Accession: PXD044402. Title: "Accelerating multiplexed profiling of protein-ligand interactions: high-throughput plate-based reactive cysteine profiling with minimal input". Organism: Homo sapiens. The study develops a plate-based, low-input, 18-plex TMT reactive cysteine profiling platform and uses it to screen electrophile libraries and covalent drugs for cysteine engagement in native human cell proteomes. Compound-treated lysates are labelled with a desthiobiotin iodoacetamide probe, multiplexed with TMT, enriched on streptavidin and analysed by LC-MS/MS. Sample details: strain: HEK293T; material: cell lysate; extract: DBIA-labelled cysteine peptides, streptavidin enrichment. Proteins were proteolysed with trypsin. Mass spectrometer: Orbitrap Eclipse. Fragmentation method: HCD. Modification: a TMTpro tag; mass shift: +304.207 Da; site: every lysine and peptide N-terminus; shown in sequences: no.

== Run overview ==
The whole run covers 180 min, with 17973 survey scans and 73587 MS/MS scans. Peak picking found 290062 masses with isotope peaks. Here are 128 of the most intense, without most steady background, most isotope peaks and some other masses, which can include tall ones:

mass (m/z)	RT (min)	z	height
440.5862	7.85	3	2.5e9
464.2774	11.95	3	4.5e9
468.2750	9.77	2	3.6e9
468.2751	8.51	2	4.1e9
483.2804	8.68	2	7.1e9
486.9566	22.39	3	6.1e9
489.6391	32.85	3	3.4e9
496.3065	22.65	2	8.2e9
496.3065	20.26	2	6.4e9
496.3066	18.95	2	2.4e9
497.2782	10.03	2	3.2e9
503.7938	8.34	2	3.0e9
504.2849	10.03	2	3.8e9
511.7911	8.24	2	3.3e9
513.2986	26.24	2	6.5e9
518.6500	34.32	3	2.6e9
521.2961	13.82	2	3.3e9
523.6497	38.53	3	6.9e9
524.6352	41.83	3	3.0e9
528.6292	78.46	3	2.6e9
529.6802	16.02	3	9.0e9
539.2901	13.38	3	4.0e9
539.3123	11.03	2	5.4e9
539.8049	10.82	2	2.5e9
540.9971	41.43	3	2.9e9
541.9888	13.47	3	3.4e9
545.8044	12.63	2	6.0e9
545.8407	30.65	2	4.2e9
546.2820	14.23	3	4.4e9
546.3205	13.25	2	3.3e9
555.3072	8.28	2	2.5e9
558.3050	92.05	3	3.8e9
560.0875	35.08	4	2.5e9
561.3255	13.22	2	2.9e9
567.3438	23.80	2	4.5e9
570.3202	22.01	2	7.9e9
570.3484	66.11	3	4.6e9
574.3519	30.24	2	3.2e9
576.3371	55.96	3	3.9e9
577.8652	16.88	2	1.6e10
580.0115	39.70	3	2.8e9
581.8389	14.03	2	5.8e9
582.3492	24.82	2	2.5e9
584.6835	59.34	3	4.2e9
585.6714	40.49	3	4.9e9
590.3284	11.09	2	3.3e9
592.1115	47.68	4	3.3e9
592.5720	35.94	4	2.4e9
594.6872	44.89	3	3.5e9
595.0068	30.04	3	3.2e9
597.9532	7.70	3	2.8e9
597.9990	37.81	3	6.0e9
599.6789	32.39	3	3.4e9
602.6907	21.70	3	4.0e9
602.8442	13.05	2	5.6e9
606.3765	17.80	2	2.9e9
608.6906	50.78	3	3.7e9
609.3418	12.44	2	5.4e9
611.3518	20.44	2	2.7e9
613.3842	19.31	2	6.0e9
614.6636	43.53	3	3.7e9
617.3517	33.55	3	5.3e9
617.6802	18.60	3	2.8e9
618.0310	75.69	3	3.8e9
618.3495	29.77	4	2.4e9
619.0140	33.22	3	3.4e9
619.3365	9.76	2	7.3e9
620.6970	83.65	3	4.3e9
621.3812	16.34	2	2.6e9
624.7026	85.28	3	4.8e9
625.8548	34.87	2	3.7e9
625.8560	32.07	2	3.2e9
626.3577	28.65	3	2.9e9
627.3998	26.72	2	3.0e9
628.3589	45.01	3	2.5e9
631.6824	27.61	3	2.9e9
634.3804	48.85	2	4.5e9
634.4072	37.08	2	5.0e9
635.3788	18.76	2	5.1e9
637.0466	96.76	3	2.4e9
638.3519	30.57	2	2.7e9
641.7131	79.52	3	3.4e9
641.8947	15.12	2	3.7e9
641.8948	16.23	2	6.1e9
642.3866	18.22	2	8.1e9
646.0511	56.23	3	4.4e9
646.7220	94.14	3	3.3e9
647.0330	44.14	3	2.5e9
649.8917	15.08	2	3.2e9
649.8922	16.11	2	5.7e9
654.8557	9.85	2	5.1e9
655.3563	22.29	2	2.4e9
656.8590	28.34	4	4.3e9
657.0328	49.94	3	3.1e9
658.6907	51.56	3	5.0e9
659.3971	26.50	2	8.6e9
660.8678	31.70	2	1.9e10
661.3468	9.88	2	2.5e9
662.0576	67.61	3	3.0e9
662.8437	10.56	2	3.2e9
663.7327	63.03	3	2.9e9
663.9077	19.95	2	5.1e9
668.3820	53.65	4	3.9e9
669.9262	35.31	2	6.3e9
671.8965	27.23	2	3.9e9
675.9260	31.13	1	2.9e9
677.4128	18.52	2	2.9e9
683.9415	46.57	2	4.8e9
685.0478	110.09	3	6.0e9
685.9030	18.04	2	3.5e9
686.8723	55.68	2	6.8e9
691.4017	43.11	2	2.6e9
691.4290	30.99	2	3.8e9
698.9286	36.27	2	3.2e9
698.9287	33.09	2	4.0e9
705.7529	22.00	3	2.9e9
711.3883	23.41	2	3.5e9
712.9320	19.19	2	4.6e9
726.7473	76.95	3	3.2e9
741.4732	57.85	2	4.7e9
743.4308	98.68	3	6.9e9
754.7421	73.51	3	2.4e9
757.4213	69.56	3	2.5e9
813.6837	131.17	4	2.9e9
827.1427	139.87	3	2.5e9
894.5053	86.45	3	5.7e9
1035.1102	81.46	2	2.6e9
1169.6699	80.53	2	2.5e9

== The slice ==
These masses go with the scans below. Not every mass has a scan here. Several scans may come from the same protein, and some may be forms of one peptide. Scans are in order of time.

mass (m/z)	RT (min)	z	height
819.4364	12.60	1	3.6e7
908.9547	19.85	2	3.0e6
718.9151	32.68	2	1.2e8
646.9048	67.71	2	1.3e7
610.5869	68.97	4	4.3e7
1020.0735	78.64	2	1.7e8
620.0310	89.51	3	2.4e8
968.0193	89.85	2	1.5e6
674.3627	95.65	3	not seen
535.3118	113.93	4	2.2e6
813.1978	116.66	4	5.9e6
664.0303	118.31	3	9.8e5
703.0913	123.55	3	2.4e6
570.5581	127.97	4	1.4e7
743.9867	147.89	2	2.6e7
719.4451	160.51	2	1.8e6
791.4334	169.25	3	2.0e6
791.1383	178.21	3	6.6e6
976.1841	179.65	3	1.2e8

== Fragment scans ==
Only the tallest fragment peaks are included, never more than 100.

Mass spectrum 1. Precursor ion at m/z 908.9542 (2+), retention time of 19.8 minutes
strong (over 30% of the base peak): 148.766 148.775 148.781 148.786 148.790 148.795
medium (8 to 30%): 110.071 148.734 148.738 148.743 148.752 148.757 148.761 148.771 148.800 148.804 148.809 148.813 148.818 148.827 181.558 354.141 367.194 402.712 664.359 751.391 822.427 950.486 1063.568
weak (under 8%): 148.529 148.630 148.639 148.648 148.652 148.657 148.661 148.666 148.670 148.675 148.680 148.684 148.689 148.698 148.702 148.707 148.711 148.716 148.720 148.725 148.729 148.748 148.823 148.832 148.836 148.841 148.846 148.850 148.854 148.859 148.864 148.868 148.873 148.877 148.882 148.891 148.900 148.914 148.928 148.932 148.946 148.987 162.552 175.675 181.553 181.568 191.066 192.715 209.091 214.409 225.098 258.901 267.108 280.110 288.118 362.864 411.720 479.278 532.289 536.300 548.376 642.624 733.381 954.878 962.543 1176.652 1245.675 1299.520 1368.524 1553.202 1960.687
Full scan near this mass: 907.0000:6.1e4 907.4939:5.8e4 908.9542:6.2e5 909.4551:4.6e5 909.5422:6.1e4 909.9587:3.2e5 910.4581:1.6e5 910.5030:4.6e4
Peak identities:
  950.486 b(7)
  110.071 imm(H)
  664.359 b(4)
  1063.568 b(8)
  822.427 b(6)
  751.391 b(5)
  1176.652 b(9)
  733.381 b(5)-H2O
  1245.675 b(10)-H2O
  191.066 y(2)
  479.278 b(2)
  536.300 b(3)
  288.118 y(3)
Peptide matches:
1) SSGQSAQLLSHEPGD (0.90)
Source protein: Nuclear pore complex protein Nup93 (NUP93, Q8N1F7)

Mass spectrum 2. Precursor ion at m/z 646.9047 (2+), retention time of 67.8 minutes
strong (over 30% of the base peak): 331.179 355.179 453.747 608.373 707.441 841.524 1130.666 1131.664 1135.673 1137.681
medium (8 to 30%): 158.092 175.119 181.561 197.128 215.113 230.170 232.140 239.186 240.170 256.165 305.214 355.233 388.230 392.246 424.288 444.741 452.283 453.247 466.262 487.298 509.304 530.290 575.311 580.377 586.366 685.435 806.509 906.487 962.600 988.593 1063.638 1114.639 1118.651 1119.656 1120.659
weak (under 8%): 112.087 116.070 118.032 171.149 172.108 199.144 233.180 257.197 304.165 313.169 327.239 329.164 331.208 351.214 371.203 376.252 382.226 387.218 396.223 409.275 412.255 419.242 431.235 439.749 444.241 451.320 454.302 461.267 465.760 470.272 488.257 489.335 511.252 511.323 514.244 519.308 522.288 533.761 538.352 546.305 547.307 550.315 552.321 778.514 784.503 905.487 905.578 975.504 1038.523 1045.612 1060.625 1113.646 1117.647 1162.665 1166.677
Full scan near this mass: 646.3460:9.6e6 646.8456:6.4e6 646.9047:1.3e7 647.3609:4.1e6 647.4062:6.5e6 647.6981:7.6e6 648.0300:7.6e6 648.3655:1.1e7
Peak identities:
  707.441 b(4)
  608.373 b(3)
  841.524 y(9)
  806.509 b(5)
  175.119 y(1)
  256.165 internal-GVV
  509.304 b(2)
  305.214 intact tag
  388.230 y(4)
  487.298 y(5)
  355.233 internal-GVVV
  452.283 b(1)
  685.435 y(7)
  586.366 y(6)
  215.113 y(2)-NH3
  580.377 a(3)
  158.092 y(1)-NH3
  424.288 a(1)
  232.140 y(2)
  962.600 b(7)
  371.203 y(4)-NH3
  112.087 imm(R-NH3)
  784.503 y(8)
  331.208 y(3)
  470.272 y(5)-NH3
  778.514 a(5)
  905.578 b(6)
Peptide matches:
1) FGVVVVGVGR (0.99)
Source protein: Biliverdin reductase A (BLVRA, P53004)

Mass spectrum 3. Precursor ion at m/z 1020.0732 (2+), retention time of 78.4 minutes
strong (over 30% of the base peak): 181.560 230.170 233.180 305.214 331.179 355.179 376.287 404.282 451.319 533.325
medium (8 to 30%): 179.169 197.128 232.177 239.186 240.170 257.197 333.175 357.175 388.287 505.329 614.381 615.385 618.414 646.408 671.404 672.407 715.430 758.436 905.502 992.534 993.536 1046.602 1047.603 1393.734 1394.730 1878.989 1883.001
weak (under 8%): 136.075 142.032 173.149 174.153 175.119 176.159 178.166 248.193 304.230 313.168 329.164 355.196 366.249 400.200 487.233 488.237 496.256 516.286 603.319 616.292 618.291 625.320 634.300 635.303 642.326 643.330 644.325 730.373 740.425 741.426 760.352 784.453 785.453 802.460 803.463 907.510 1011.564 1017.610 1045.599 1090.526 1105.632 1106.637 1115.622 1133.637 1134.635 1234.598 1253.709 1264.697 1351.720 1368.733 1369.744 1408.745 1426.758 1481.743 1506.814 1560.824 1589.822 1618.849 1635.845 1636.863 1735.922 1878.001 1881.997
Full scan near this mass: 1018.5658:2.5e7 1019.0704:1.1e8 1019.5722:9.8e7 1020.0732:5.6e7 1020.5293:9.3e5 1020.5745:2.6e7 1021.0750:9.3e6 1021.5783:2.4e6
Peak identities: no ion series assigned
Peptide matches: no reliable match

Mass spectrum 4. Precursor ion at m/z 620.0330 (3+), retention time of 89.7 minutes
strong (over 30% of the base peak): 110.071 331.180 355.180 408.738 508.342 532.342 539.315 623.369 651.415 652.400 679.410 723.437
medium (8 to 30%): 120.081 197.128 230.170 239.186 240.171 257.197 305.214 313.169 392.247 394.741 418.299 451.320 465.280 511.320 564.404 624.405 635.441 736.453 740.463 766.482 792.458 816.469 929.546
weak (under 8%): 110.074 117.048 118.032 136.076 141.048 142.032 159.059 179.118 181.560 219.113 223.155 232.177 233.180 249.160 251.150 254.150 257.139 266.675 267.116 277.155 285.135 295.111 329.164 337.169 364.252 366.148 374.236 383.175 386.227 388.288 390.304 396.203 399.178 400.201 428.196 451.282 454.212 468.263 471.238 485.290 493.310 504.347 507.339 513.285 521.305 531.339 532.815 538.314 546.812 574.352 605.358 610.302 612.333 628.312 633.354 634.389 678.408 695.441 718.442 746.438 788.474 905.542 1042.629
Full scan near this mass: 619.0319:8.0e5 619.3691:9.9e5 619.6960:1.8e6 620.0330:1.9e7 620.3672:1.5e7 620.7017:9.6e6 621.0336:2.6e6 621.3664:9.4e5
Peak identities:
  679.410 b(3)
  110.071 imm(H)
  532.342 b(2)
  408.738 b(4)^2+
  651.415 a(3)
  451.320 y(1)
  635.441 y(3)
  564.404 y(2)
  465.280 b(5)^2+
  305.214 intact tag
  120.081 imm(F)
  418.299 b(1)
  766.482 y(4)
  929.546 b(5)
  816.469 b(4)
  546.812 b(6)^2+
  788.474 a(4)
  390.304 a(1)
  136.076 imm(Y)
  504.347 a(2)
  1042.629 y(6)
  366.148 internal-YMA
  399.178 internal-NFH
  612.333 b(7)^2+
Peptide matches:
1) LNFHLYMALK (0.99)
Source protein: Bystin (BYSL, Q13895)

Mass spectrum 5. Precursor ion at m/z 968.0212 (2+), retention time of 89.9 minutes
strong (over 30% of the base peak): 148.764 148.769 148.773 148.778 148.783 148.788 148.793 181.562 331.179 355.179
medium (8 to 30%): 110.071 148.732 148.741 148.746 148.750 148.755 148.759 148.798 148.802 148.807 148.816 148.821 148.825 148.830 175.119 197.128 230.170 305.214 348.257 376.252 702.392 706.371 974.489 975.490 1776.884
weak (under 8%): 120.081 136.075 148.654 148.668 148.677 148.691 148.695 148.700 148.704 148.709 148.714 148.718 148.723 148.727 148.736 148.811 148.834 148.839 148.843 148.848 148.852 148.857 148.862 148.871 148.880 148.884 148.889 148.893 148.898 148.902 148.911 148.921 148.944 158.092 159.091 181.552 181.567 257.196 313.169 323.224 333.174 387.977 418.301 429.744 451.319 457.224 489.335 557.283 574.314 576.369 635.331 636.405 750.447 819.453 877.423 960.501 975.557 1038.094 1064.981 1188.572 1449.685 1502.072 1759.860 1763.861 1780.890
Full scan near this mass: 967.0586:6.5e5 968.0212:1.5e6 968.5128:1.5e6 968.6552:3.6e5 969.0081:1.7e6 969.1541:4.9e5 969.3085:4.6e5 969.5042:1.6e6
Peak identities: no ion series assigned
Peptide matches: no confident match

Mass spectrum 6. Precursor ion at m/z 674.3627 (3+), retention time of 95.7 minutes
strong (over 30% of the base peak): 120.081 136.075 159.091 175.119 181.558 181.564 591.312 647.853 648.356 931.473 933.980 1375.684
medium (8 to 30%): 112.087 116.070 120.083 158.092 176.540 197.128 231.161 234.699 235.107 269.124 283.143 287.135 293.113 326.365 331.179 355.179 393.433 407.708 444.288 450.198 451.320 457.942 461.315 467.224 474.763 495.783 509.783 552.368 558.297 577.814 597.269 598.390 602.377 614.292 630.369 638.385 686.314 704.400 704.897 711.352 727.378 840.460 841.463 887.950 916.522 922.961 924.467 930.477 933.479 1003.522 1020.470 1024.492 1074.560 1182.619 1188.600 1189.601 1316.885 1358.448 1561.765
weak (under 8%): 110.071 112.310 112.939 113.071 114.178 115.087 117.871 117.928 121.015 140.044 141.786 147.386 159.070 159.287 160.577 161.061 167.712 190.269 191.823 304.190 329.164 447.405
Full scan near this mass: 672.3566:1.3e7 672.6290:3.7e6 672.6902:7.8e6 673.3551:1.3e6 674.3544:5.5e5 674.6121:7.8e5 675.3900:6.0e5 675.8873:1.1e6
Peak identities:
  136.075 imm(Y)
  175.119 y(1)
  159.091 imm(W)
  120.081 imm(F)
  591.312 b(6)^2+
  648.356 b(7)^2+ 13C
  647.853 b(7)^2+
  1003.522 y(7)
  727.378 y(5)
  840.460 y(6)
  287.135 y(2)-NH3
  630.369 b(2)-NH3
  158.092 y(1)-NH3
  467.224 y(3)
  614.292 y(4)
  112.087 imm(R-NH3)
  1074.560 y(8)
  1188.600 y(9)
  509.783 b(5)^2+
  461.315 b(1)
  450.198 y(3)-NH3
  597.269 y(4)-NH3
  231.161 b(1)^2+
  704.400 b(8)^2+
Peptide matches:
1) RWWNAYILFYER (0.99)
Source protein: Ubiquitin carboxyl-terminal hydrolase 9X (USP9X, Q93008)

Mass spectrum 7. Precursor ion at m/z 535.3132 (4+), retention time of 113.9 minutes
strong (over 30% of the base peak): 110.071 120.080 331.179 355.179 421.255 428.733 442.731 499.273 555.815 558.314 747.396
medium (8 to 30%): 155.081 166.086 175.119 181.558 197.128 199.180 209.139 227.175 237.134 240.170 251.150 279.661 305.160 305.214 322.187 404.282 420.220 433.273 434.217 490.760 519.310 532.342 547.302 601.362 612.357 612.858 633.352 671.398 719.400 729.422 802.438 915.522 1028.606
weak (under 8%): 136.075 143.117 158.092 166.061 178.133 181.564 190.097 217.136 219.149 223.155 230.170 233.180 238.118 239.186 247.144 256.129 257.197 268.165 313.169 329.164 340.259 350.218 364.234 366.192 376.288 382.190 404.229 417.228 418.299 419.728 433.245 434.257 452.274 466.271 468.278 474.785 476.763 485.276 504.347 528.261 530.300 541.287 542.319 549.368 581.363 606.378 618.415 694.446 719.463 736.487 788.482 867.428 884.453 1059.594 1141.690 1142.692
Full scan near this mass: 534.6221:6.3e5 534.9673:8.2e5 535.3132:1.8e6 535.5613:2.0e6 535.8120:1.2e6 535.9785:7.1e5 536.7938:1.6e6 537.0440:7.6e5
Peak identities:
  110.071 imm(H)
  747.396 b(4)
  442.731 b(5)^2+
  558.314 y(4)
  499.273 b(6)^2+
  421.255 y(3)
  555.815 b(7)^2+
  120.080 imm(F)
  671.398 y(5)
  802.438 y(6)
  175.119 y(1)
  322.187 y(2)
  227.175 internal-LL
  199.180 internal-LL-CO
  209.139 internal-HV-CO
  519.310 b(2)
  279.661 y(4)^2+
  237.134 internal-HV
  633.352 b(3)
  915.522 y(7)
  404.282 b(1)
  251.150 internal-HL
  434.217 b(5)-NH3^2+
  612.858 b(8)^2+ 13C
  719.400 a(4)
  547.302 b(7)-NH3^2+
  490.760 b(6)-NH3^2+
  305.214 intact tag
  612.357 b(8)^2+
  305.160 y(2)-NH3
  1028.606 y(8)
  541.287 y(4)-NH3
  382.190 internal-MIH
  223.155 internal-HL-CO
  340.259 internal-LLL
  1142.692 y(9) 13C
  350.218 internal-IHV
  376.288 a(1)
  1141.690 y(9)
  884.453 b(5)
  219.149 internal-VF-CO
  158.092 y(1)-NH3
  867.428 b(5)-NH3
  404.229 y(3)-NH3
  364.234 internal-HLL
  247.144 internal-VF
Peptide matches:
1) VDNNHLLLLMIHVFR (0.99)
Source protein: Pleckstrin homology domain-containing family M member 2 (PLEKHM2, Q8IWE5)

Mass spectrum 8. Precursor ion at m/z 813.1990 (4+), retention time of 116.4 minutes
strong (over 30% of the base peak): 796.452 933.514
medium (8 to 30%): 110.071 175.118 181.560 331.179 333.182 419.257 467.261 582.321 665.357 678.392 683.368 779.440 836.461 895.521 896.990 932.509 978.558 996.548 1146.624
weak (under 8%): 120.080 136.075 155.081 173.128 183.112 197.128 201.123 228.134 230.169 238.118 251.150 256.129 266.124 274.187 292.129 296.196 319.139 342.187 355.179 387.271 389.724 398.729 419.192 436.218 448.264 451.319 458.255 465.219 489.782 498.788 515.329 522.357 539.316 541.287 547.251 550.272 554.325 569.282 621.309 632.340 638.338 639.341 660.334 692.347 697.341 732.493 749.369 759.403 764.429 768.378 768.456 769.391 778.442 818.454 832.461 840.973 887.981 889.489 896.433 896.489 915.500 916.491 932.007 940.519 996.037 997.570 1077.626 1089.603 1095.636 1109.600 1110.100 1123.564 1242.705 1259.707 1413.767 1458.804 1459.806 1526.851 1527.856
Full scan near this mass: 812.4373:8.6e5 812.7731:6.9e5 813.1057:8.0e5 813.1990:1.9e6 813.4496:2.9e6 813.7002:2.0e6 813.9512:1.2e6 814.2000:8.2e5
Peak identities:
  933.514 y(8)
  796.452 b(4)
  683.368 b(3)
  836.461 y(7)
  895.521 b(5)
  978.558 b(6)-H2O
  665.357 b(3)-H2O
  467.261 y(8)^2+
  582.321 b(2)
  175.118 y(1)
  110.071 imm(H)
  419.257 b(1)
  779.440 y(6)
  678.392 y(5)
  932.509 b(14)^2+ 13C
  1146.624 y(11)
  896.990 b(13)^2+ 13C
  136.075 imm(Y)
  155.081 internal-PG
  515.329 y(4)
  256.129 internal-PGT
  1077.626 b(7)-H2O
  932.007 b(14)^2+
  916.491 y(8)-NH3
  832.461 b(12)^2+
  120.080 imm(F)
  266.124 internal-HQ
  458.255 y(8)-H2O^2+
  778.442 b(4)-H2O
  1527.856 b(11) 13C
  768.456 a(4)
  996.037 b(15)^2+
  1095.636 b(7)
  1110.100 b(18)^2+ 13C
  896.489 b(13)^2+
  1089.603 y(10)
  818.454 y(7)-H2O
  547.251 internal-PGTYQ
  228.134 internal-NL
  660.334 internal-PGTYQL
  292.129 internal-YQ
  1459.806 y(14) 13C
  387.271 y(3)
  1526.851 b(11)
  1259.707 y(12)
  1458.804 y(14)
  183.112 internal-VT-H2O
  173.128 internal-VT-CO
  419.192 internal-PGTY
  554.325 a(2)
  274.187 y(2)
  1242.705 b(8)
  238.118 internal-PGT-H2O
  887.981 b(13)-NH3^2+
  197.128 internal-VP
  465.219 internal-HQAQ
  201.123 internal-VT
  319.139 internal-FGN
  251.150 internal-LH
  1413.767 b(10)
  1109.600 b(18)^2+
  915.500 y(8)-H2O
Peptide matches:
1) NYTLVTVFGNLHQAQLGGVPGTYQLVR (0.99)
Source protein: Nuclear pore complex protein Nup93 (NUP93, Q8N1F7)

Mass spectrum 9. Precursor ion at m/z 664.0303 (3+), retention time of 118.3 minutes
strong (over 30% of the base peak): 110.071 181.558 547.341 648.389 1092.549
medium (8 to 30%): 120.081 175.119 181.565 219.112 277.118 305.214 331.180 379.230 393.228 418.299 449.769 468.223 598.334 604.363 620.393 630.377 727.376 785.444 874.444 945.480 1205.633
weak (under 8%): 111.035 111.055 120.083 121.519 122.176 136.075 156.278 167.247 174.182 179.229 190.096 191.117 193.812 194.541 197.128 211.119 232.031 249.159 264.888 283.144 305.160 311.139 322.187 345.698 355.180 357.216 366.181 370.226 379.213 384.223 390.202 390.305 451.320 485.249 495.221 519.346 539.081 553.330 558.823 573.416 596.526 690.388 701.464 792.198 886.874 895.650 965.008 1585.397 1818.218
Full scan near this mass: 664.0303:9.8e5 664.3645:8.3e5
Peak identities:
  110.071 imm(H)
  648.389 b(3)
  1092.549 y(8)
  547.341 b(2)
  1205.633 y(9)
  630.377 b(3)-H2O
  945.480 y(7)
  874.444 y(6)
  393.228 b(4)^2+
  598.334 y(4)
  175.119 y(1)
  418.299 b(1)
  120.081 imm(F)
  277.118 internal-FE
  727.376 y(5)
  219.112 internal-FA
  468.223 y(3)-NH3
  305.214 intact tag
  449.769 b(5)^2+
  620.393 a(3)
  785.444 b(4)
  495.221 internal-FAFE
  390.305 a(1)
  366.181 internal-FAF
  136.075 imm(Y)
  322.187 y(2)
  283.144 internal-YF-CO
  305.160 y(2)-NH3
  384.223 b(4)-H2O^2+
  519.346 a(2)
  558.823 b(7)^2+
  390.202 internal-FEI
  311.139 internal-YF
  191.117 internal-FA-CO
  485.249 y(3)
Peptide matches:
1) IETHLFAFEIYFR (0.99)
Source protein: N-alpha-acetyltransferase 15, NatA auxiliary subunit (NAA15, Q9BXJ9)

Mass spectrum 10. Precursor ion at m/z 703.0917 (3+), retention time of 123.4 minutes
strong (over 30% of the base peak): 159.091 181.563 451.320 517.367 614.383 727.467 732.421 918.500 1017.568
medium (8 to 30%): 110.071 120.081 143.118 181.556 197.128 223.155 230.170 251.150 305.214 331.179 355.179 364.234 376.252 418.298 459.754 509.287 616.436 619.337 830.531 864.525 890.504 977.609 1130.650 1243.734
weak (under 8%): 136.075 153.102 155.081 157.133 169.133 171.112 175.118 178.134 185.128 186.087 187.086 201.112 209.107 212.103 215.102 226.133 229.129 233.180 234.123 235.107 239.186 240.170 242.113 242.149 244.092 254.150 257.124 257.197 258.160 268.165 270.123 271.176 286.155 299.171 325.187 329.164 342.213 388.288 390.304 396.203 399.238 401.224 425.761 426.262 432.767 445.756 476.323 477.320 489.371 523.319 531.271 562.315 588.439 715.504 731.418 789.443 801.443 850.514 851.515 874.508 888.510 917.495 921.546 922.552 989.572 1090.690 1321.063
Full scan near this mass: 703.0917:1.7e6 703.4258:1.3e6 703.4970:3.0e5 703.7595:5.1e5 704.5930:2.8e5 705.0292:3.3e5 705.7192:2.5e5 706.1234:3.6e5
Peak identities:
  732.421 b(5)
  159.091 imm(W)
  918.500 b(6)
  614.383 y(2)
  1017.568 b(7)
  451.320 y(1)
  727.467 y(3)
  110.071 imm(H)
  619.337 b(4)
  864.525 y(4)
  1130.650 b(8)
  251.150 internal-LH
  143.118 internal-GL-CO
  305.214 intact tag
  223.155 internal-LH-CO
  364.234 y(3)^2+
  890.504 a(6)
  977.609 y(5)
  1243.734 b(9)
  376.252 b(1)
  562.315 b(3)
  432.767 y(4)^2+
  989.572 a(7)
  136.075 imm(Y)
  1090.690 y(6)
  171.112 internal-GL
  258.160 internal-WV-CO
  399.238 internal-LWV
  286.155 internal-WV
  244.092 internal-GEG
  477.320 internal-ILHL
Peptide matches:
1) AGEGLWVILHLYK (0.99)
Source protein: Phosducin-like protein 3 (PDCL3, Q9H2J4)

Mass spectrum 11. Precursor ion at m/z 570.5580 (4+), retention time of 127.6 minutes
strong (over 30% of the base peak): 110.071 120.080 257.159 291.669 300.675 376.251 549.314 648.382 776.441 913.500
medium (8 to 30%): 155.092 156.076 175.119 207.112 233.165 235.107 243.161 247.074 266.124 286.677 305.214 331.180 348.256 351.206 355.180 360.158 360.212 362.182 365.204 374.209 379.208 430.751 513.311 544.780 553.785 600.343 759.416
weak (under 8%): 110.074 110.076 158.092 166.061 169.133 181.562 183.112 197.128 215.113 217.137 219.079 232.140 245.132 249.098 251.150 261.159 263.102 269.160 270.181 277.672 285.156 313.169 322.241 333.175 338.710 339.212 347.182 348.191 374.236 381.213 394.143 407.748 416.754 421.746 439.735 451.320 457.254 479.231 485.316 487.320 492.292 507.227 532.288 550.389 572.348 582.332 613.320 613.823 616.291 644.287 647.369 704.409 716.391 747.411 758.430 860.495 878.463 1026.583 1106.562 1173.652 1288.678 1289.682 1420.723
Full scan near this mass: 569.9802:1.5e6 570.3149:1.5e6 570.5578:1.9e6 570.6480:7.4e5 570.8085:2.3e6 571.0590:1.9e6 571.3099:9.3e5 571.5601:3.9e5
Peak identities:
  110.071 imm(H)
  376.251 b(1)
  120.080 imm(F)
  648.382 y(6)
  776.441 y(7)
  257.159 b(2)^2+
  549.314 y(5)
  291.669 b(3)-H2O^2+
  300.675 b(3)^2+
  913.500 y(8)
  553.785 b(7)^2+
  374.209 b(4)^2+
  365.204 b(4)-H2O^2+
  430.751 b(5)^2+
  513.311 b(2)
  207.112 internal-SF-CO
  348.256 a(1)
  759.416 y(7)-NH3
  235.107 internal-SF
  362.182 y(3)-NH3
  266.124 internal-HQ
  360.158 internal-LMD
  544.780 b(7)-H2O^2+
  247.074 internal-MD
  379.208 y(3)
  175.119 y(1)
  233.165 internal-FL-CO
  305.214 intact tag
  600.343 b(3)
  394.143 internal-MDF
  582.332 b(3)-H2O
  457.254 y(8)^2+
  158.092 y(1)-NH3
  215.113 y(2)-NH3
  485.316 a(2)
  1289.682 y(11) 13C
  479.231 internal-SFLM
  747.411 b(4)
  261.159 internal-FL
  1026.583 y(9)
  232.140 y(2)
  217.137 internal-LM-CO
  421.746 b(5)-H2O^2+
  270.181 internal-VGL
  507.227 internal-FLMD
  1288.678 y(11)
  492.292 y(4)
  251.150 internal-IH
  348.191 internal-SFL
  1173.652 y(10)
  245.132 internal-LM
  572.348 a(3)
  263.102 internal-DF
  285.156 internal-QVG
  1106.562 b(7)
  860.495 b(5)
  219.079 internal-MD-CO
  532.288 y(5)-NH3
Peptide matches:
1) AHSFLMDFIHQVGLFGR (0.99)
Source protein: Nuclear pore complex protein Nup133 (NUP133, Q8WUM0)

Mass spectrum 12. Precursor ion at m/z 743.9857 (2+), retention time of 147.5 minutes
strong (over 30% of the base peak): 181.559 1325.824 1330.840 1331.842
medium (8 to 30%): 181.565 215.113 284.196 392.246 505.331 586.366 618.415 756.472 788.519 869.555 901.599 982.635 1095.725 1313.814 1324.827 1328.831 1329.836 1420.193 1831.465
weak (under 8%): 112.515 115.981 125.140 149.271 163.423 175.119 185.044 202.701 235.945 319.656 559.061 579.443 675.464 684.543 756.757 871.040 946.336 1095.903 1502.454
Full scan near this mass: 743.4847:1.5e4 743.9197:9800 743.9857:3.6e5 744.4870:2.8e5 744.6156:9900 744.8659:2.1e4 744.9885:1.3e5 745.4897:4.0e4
Peak identities:
  788.519 b(5)
  756.472 y(8)
  618.415 b(3)
  901.599 b(6)
  869.555 y(9)
  284.196 internal-LLG
  982.635 y(10)
  1095.725 y(11)
  505.331 b(2)
  586.366 y(6)
  392.246 b(1)
  215.113 y(2)-NH3
  175.119 y(1)
Peptide matches:
1) SILLGLLLGAGR (0.99)
Source protein: Protoporphyrinogen oxidase (PPOX, P50336)

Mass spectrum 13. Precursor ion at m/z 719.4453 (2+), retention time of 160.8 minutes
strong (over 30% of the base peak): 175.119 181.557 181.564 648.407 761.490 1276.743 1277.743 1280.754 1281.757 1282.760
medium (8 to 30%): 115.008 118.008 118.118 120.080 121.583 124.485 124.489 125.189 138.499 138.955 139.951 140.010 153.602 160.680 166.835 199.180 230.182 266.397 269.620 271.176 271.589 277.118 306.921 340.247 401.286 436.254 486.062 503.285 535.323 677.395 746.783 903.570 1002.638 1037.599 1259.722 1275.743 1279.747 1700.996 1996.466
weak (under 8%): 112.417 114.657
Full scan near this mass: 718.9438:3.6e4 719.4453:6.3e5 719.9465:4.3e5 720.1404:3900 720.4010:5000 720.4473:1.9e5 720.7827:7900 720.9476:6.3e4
Peak identities:
  175.119 y(1)
  648.407 b(3)
  761.490 b(4)
  436.254 b(1)
  535.323 b(2)
  1002.638 y(8)
  401.286 y(3)
  1037.599 b(6)
  677.395 y(5)
  120.080 imm(F)
  903.570 y(7)
  503.285 internal-LLFE
  271.176 y(2)-NH3
Peptide matches:
1) MVLLFEILR (0.99)
Source protein: Transcriptional regulator ATRX (ATRX, P46100)

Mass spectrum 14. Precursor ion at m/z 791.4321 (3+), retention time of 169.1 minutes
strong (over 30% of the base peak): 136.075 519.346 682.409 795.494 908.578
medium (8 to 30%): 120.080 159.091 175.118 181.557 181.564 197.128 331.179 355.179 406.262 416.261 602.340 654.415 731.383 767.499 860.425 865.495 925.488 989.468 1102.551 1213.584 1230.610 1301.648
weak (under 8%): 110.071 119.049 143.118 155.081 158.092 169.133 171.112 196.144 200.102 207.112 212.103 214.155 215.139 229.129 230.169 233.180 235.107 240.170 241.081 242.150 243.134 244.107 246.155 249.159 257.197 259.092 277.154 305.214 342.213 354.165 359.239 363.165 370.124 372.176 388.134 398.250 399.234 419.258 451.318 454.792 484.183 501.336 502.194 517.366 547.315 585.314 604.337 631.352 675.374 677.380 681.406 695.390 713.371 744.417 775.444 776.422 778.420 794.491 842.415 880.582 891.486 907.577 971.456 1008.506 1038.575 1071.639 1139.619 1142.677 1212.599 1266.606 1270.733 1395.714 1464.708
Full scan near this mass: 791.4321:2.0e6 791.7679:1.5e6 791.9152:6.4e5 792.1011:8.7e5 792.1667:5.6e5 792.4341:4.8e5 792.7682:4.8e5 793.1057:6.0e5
Peak identities:
  795.494 b(4)
  682.409 b(3)
  136.075 imm(Y)
  908.578 b(5)
  519.346 b(2)
  989.468 y(8)
  1102.551 y(9)
  602.340 y(5)
  175.118 y(1)
  860.425 y(7)
  416.261 y(4)
  731.383 y(6)
  406.262 b(1)
  1301.648 y(11)
  654.415 a(3)
  159.091 imm(W)
  767.499 a(4)
  1230.610 y(10)
  1213.584 y(10)-NH3
  235.107 internal-YA
  1071.639 b(6)
  200.102 internal-AQ
  207.112 internal-YA-CO
  1464.708 y(12)
  398.250 y(4)-H2O
  246.155 y(2)
  971.456 y(8)-H2O
  242.150 internal-QL
  1212.599 y(10)-H2O
  842.415 y(7)-H2O
  305.214 intact tag
  229.129 y(2)-NH3
  359.239 y(3)
  1142.677 b(7)
  259.092 internal-EE
  249.159 internal-LY-CO
  158.092 y(1)-NH3
  215.139 internal-LE-CO
  585.314 y(5)-NH3
  880.582 a(5)
  354.165 internal-LEE-H2O
  243.134 internal-LE
  277.154 internal-LY
  214.155 internal-QL-CO
  501.336 b(2)-H2O
  363.165 internal-YAQ
  241.081 internal-EE-H2O
  171.112 internal-GL
  388.134 internal-EEE
  372.176 internal-LEE
  244.107 internal-WG
  713.371 y(6)-H2O
  370.124 internal-EEE-H2O
  143.118 internal-GL-CO
  399.234 y(4)-NH3
  502.194 internal-EEWG
  342.213 y(3)-NH3
  1270.733 b(8)
Peptide matches:
1) TLYLLYAQLEEEWGLAR (0.99)
Source protein: Pre-mRNA-splicing factor SYF1 (XAB2, Q9HCS7)

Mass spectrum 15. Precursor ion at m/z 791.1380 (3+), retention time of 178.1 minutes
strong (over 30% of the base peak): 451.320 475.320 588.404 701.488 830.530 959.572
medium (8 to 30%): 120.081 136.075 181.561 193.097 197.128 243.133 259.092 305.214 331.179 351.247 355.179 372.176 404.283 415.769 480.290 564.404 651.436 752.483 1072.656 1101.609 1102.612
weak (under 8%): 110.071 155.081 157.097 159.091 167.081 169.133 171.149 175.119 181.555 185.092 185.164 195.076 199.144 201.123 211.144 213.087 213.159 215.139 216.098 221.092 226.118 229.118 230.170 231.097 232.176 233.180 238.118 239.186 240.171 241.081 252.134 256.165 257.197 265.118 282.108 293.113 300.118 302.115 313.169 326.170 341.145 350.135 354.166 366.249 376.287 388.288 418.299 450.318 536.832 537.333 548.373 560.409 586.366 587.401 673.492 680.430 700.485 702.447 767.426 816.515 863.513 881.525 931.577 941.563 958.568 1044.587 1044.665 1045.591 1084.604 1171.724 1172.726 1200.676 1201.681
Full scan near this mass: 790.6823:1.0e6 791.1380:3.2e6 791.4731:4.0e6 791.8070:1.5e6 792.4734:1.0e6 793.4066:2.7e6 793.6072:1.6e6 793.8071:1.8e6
Peak identities:
  588.404 b(3)
  959.572 b(6)
  701.488 b(4)
  451.320 y(1)
  830.530 b(5)
  475.320 b(2)
  564.404 y(2)
  259.092 internal-EE
  1072.656 b(7)
  752.483 y(4)
  136.075 imm(Y)
  651.436 y(3)
  404.283 b(1)
  243.133 internal-IE
  372.176 internal-IEE
  305.214 intact tag
  193.097 internal-GY-CO
  1102.612 y(7) 13C
  1101.609 y(7)
  881.525 y(5)
  1172.726 b(8) 13C
  241.081 internal-EE-H2O
  213.087 internal-ET-H2O
  376.287 a(1)
  560.409 a(3)
  931.577 a(6)
  221.092 internal-GY
  1171.724 b(8)
  1201.681 y(8) 13C
  215.139 internal-IE-CO
  293.113 internal-YE
  231.097 internal-ET
  1045.591 y(6) 13C
  1200.676 y(8)
  265.118 internal-YE-CO
  1044.665 a(7)
  1044.587 y(6)
  863.513 y(5)-H2O
  201.123 internal-SL
  350.135 internal-GYE
  199.144 internal-VV
  171.149 internal-VV-CO
  213.159 internal-LV
  354.166 internal-IEE-H2O
  673.492 a(4)
  185.164 internal-LV-CO
  941.563 b(6)-H2O
  157.097 internal-VG
  256.165 internal-VVG
Peptide matches:
1) VAIIEELVVGYETSLK (0.99)
Source protein: N-alpha-acetyltransferase 15, NatA auxiliary subunit (NAA15, Q9BXJ9)

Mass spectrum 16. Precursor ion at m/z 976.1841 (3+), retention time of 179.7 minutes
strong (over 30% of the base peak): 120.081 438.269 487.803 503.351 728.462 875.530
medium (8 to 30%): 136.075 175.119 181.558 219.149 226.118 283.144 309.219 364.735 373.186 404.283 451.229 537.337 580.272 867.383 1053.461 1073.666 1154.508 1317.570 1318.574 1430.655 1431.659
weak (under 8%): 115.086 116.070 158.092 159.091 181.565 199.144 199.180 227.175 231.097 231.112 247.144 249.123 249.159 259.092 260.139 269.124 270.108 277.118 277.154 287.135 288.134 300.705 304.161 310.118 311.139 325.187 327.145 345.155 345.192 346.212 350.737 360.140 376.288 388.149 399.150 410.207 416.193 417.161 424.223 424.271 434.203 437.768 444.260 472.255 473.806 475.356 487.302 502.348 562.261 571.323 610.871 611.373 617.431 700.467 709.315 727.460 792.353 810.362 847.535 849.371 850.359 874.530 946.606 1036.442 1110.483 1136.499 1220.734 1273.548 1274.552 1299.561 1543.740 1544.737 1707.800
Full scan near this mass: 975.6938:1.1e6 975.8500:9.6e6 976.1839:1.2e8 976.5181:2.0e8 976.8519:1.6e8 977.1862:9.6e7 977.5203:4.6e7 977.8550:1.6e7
Peak identities:
  728.462 b(4)
  503.351 b(2)
  120.081 imm(F)
  875.530 b(5)
  867.383 y(7)
  404.283 b(1)
  175.119 y(1)
  226.118 y(3)^2+
  1318.574 y(10) 13C
  1317.570 y(10)
  1053.461 y(8)
  1154.508 y(9)
  136.075 imm(Y)
  580.272 y(4)
  451.229 y(3)
  1073.666 b(7)
  1431.659 y(11) 13C
  1430.655 y(11)
  373.186 internal-PQF
  283.144 internal-FY-CO
  219.149 internal-FV-CO
  311.139 internal-FY
  247.144 internal-FV
  810.362 y(6)
  159.091 imm(W)
  376.288 a(1)
  277.154 internal-YL
  472.255 internal-VPQF
  709.315 y(5)
  700.467 a(4)
  475.356 a(2)
  287.135 y(2)-NH3
  304.161 y(2)
  1220.734 b(8)
  259.092 internal-EE
  277.118 internal-EF
  847.535 a(5)
  249.159 internal-YL-CO
  158.092 y(1)-NH3
  249.123 internal-EF-CO
  1544.737 y(12) 13C
  571.323 internal-PQFVV
  1299.561 y(10)-H2O
  1543.740 y(12)
  360.140 internal-TEE
  417.161 internal-GTEE
  346.212 internal-FVV
  199.180 internal-LI-CO
  850.359 y(7)-NH3
  345.155 internal-TWG
  231.097 internal-TE
  849.371 y(7)-H2O
  1036.442 y(8)-NH3
  288.134 internal-TW
  410.207 internal-VFY
  562.261 y(4)-H2O
  327.145 internal-TWG-H2O
  227.175 internal-LI
  424.223 internal-FYL
  199.144 internal-VV
  1136.499 y(9)-H2O
  792.353 y(6)-H2O
  260.139 internal-TW-CO
  325.187 internal-VPQ
Peptide matches:
1) VVPQFVVFYLIYTWGTEEFER (0.99)
Source protein: Cytochrome b-c1 complex subunit 8 (UQCRQ, O14949)

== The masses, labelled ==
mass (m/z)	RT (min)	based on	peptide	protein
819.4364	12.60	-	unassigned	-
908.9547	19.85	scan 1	SSGQSAQLLSHEPGD	NUP93
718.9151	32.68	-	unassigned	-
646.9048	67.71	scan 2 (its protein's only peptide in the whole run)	FGVVVVGVGR	BLVRA (rests on one peptide)
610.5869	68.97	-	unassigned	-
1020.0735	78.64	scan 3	unassigned	-
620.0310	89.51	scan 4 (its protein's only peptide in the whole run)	LNFHLYMALK	BYSL (rests on one peptide)
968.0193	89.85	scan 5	unassigned	-
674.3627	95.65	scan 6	RWWNAYILFYER	USP9X
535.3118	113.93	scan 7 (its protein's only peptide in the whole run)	VDNNHLLLLMIHVFR	PLEKHM2 (rests on one peptide)
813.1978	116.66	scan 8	NYTLVTVFGNLHQAQLGGVPGTYQLVR	NUP93
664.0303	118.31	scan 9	IETHLFAFEIYFR	NAA15
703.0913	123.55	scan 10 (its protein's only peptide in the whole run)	AGEGLWVILHLYK	PDCL3 (rests on one peptide)
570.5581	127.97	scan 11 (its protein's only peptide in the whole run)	AHSFLMDFIHQVGLFGR	NUP133 (rests on one peptide)
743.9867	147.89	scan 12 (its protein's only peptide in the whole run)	SILLGLLLGAGR	PPOX (rests on one peptide)
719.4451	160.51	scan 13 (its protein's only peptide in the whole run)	MVLLFEILR	ATRX (rests on one peptide)
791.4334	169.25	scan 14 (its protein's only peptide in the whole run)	TLYLLYAQLEEEWGLAR	XAB2 (rests on one peptide)
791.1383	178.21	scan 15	VAIIEELVVGYETSLK	NAA15
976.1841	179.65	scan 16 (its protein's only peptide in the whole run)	VVPQFVVFYLIYTWGTEEFER	UQCRQ (rests on one peptide)

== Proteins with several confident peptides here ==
- Scans 1 and 8: 2 peptides of Nuclear pore complex protein Nup93 (NUP93, Q8N1F7). These scans cover residues 268-294 and 505-519 of its 819 residues.
- Scans 9 and 15: 2 peptides of N-alpha-acetyltransferase 15, NatA auxiliary subunit (NAA15, Q9BXJ9). These scans cover residues 339-354 and 672-684 of its 866 residues.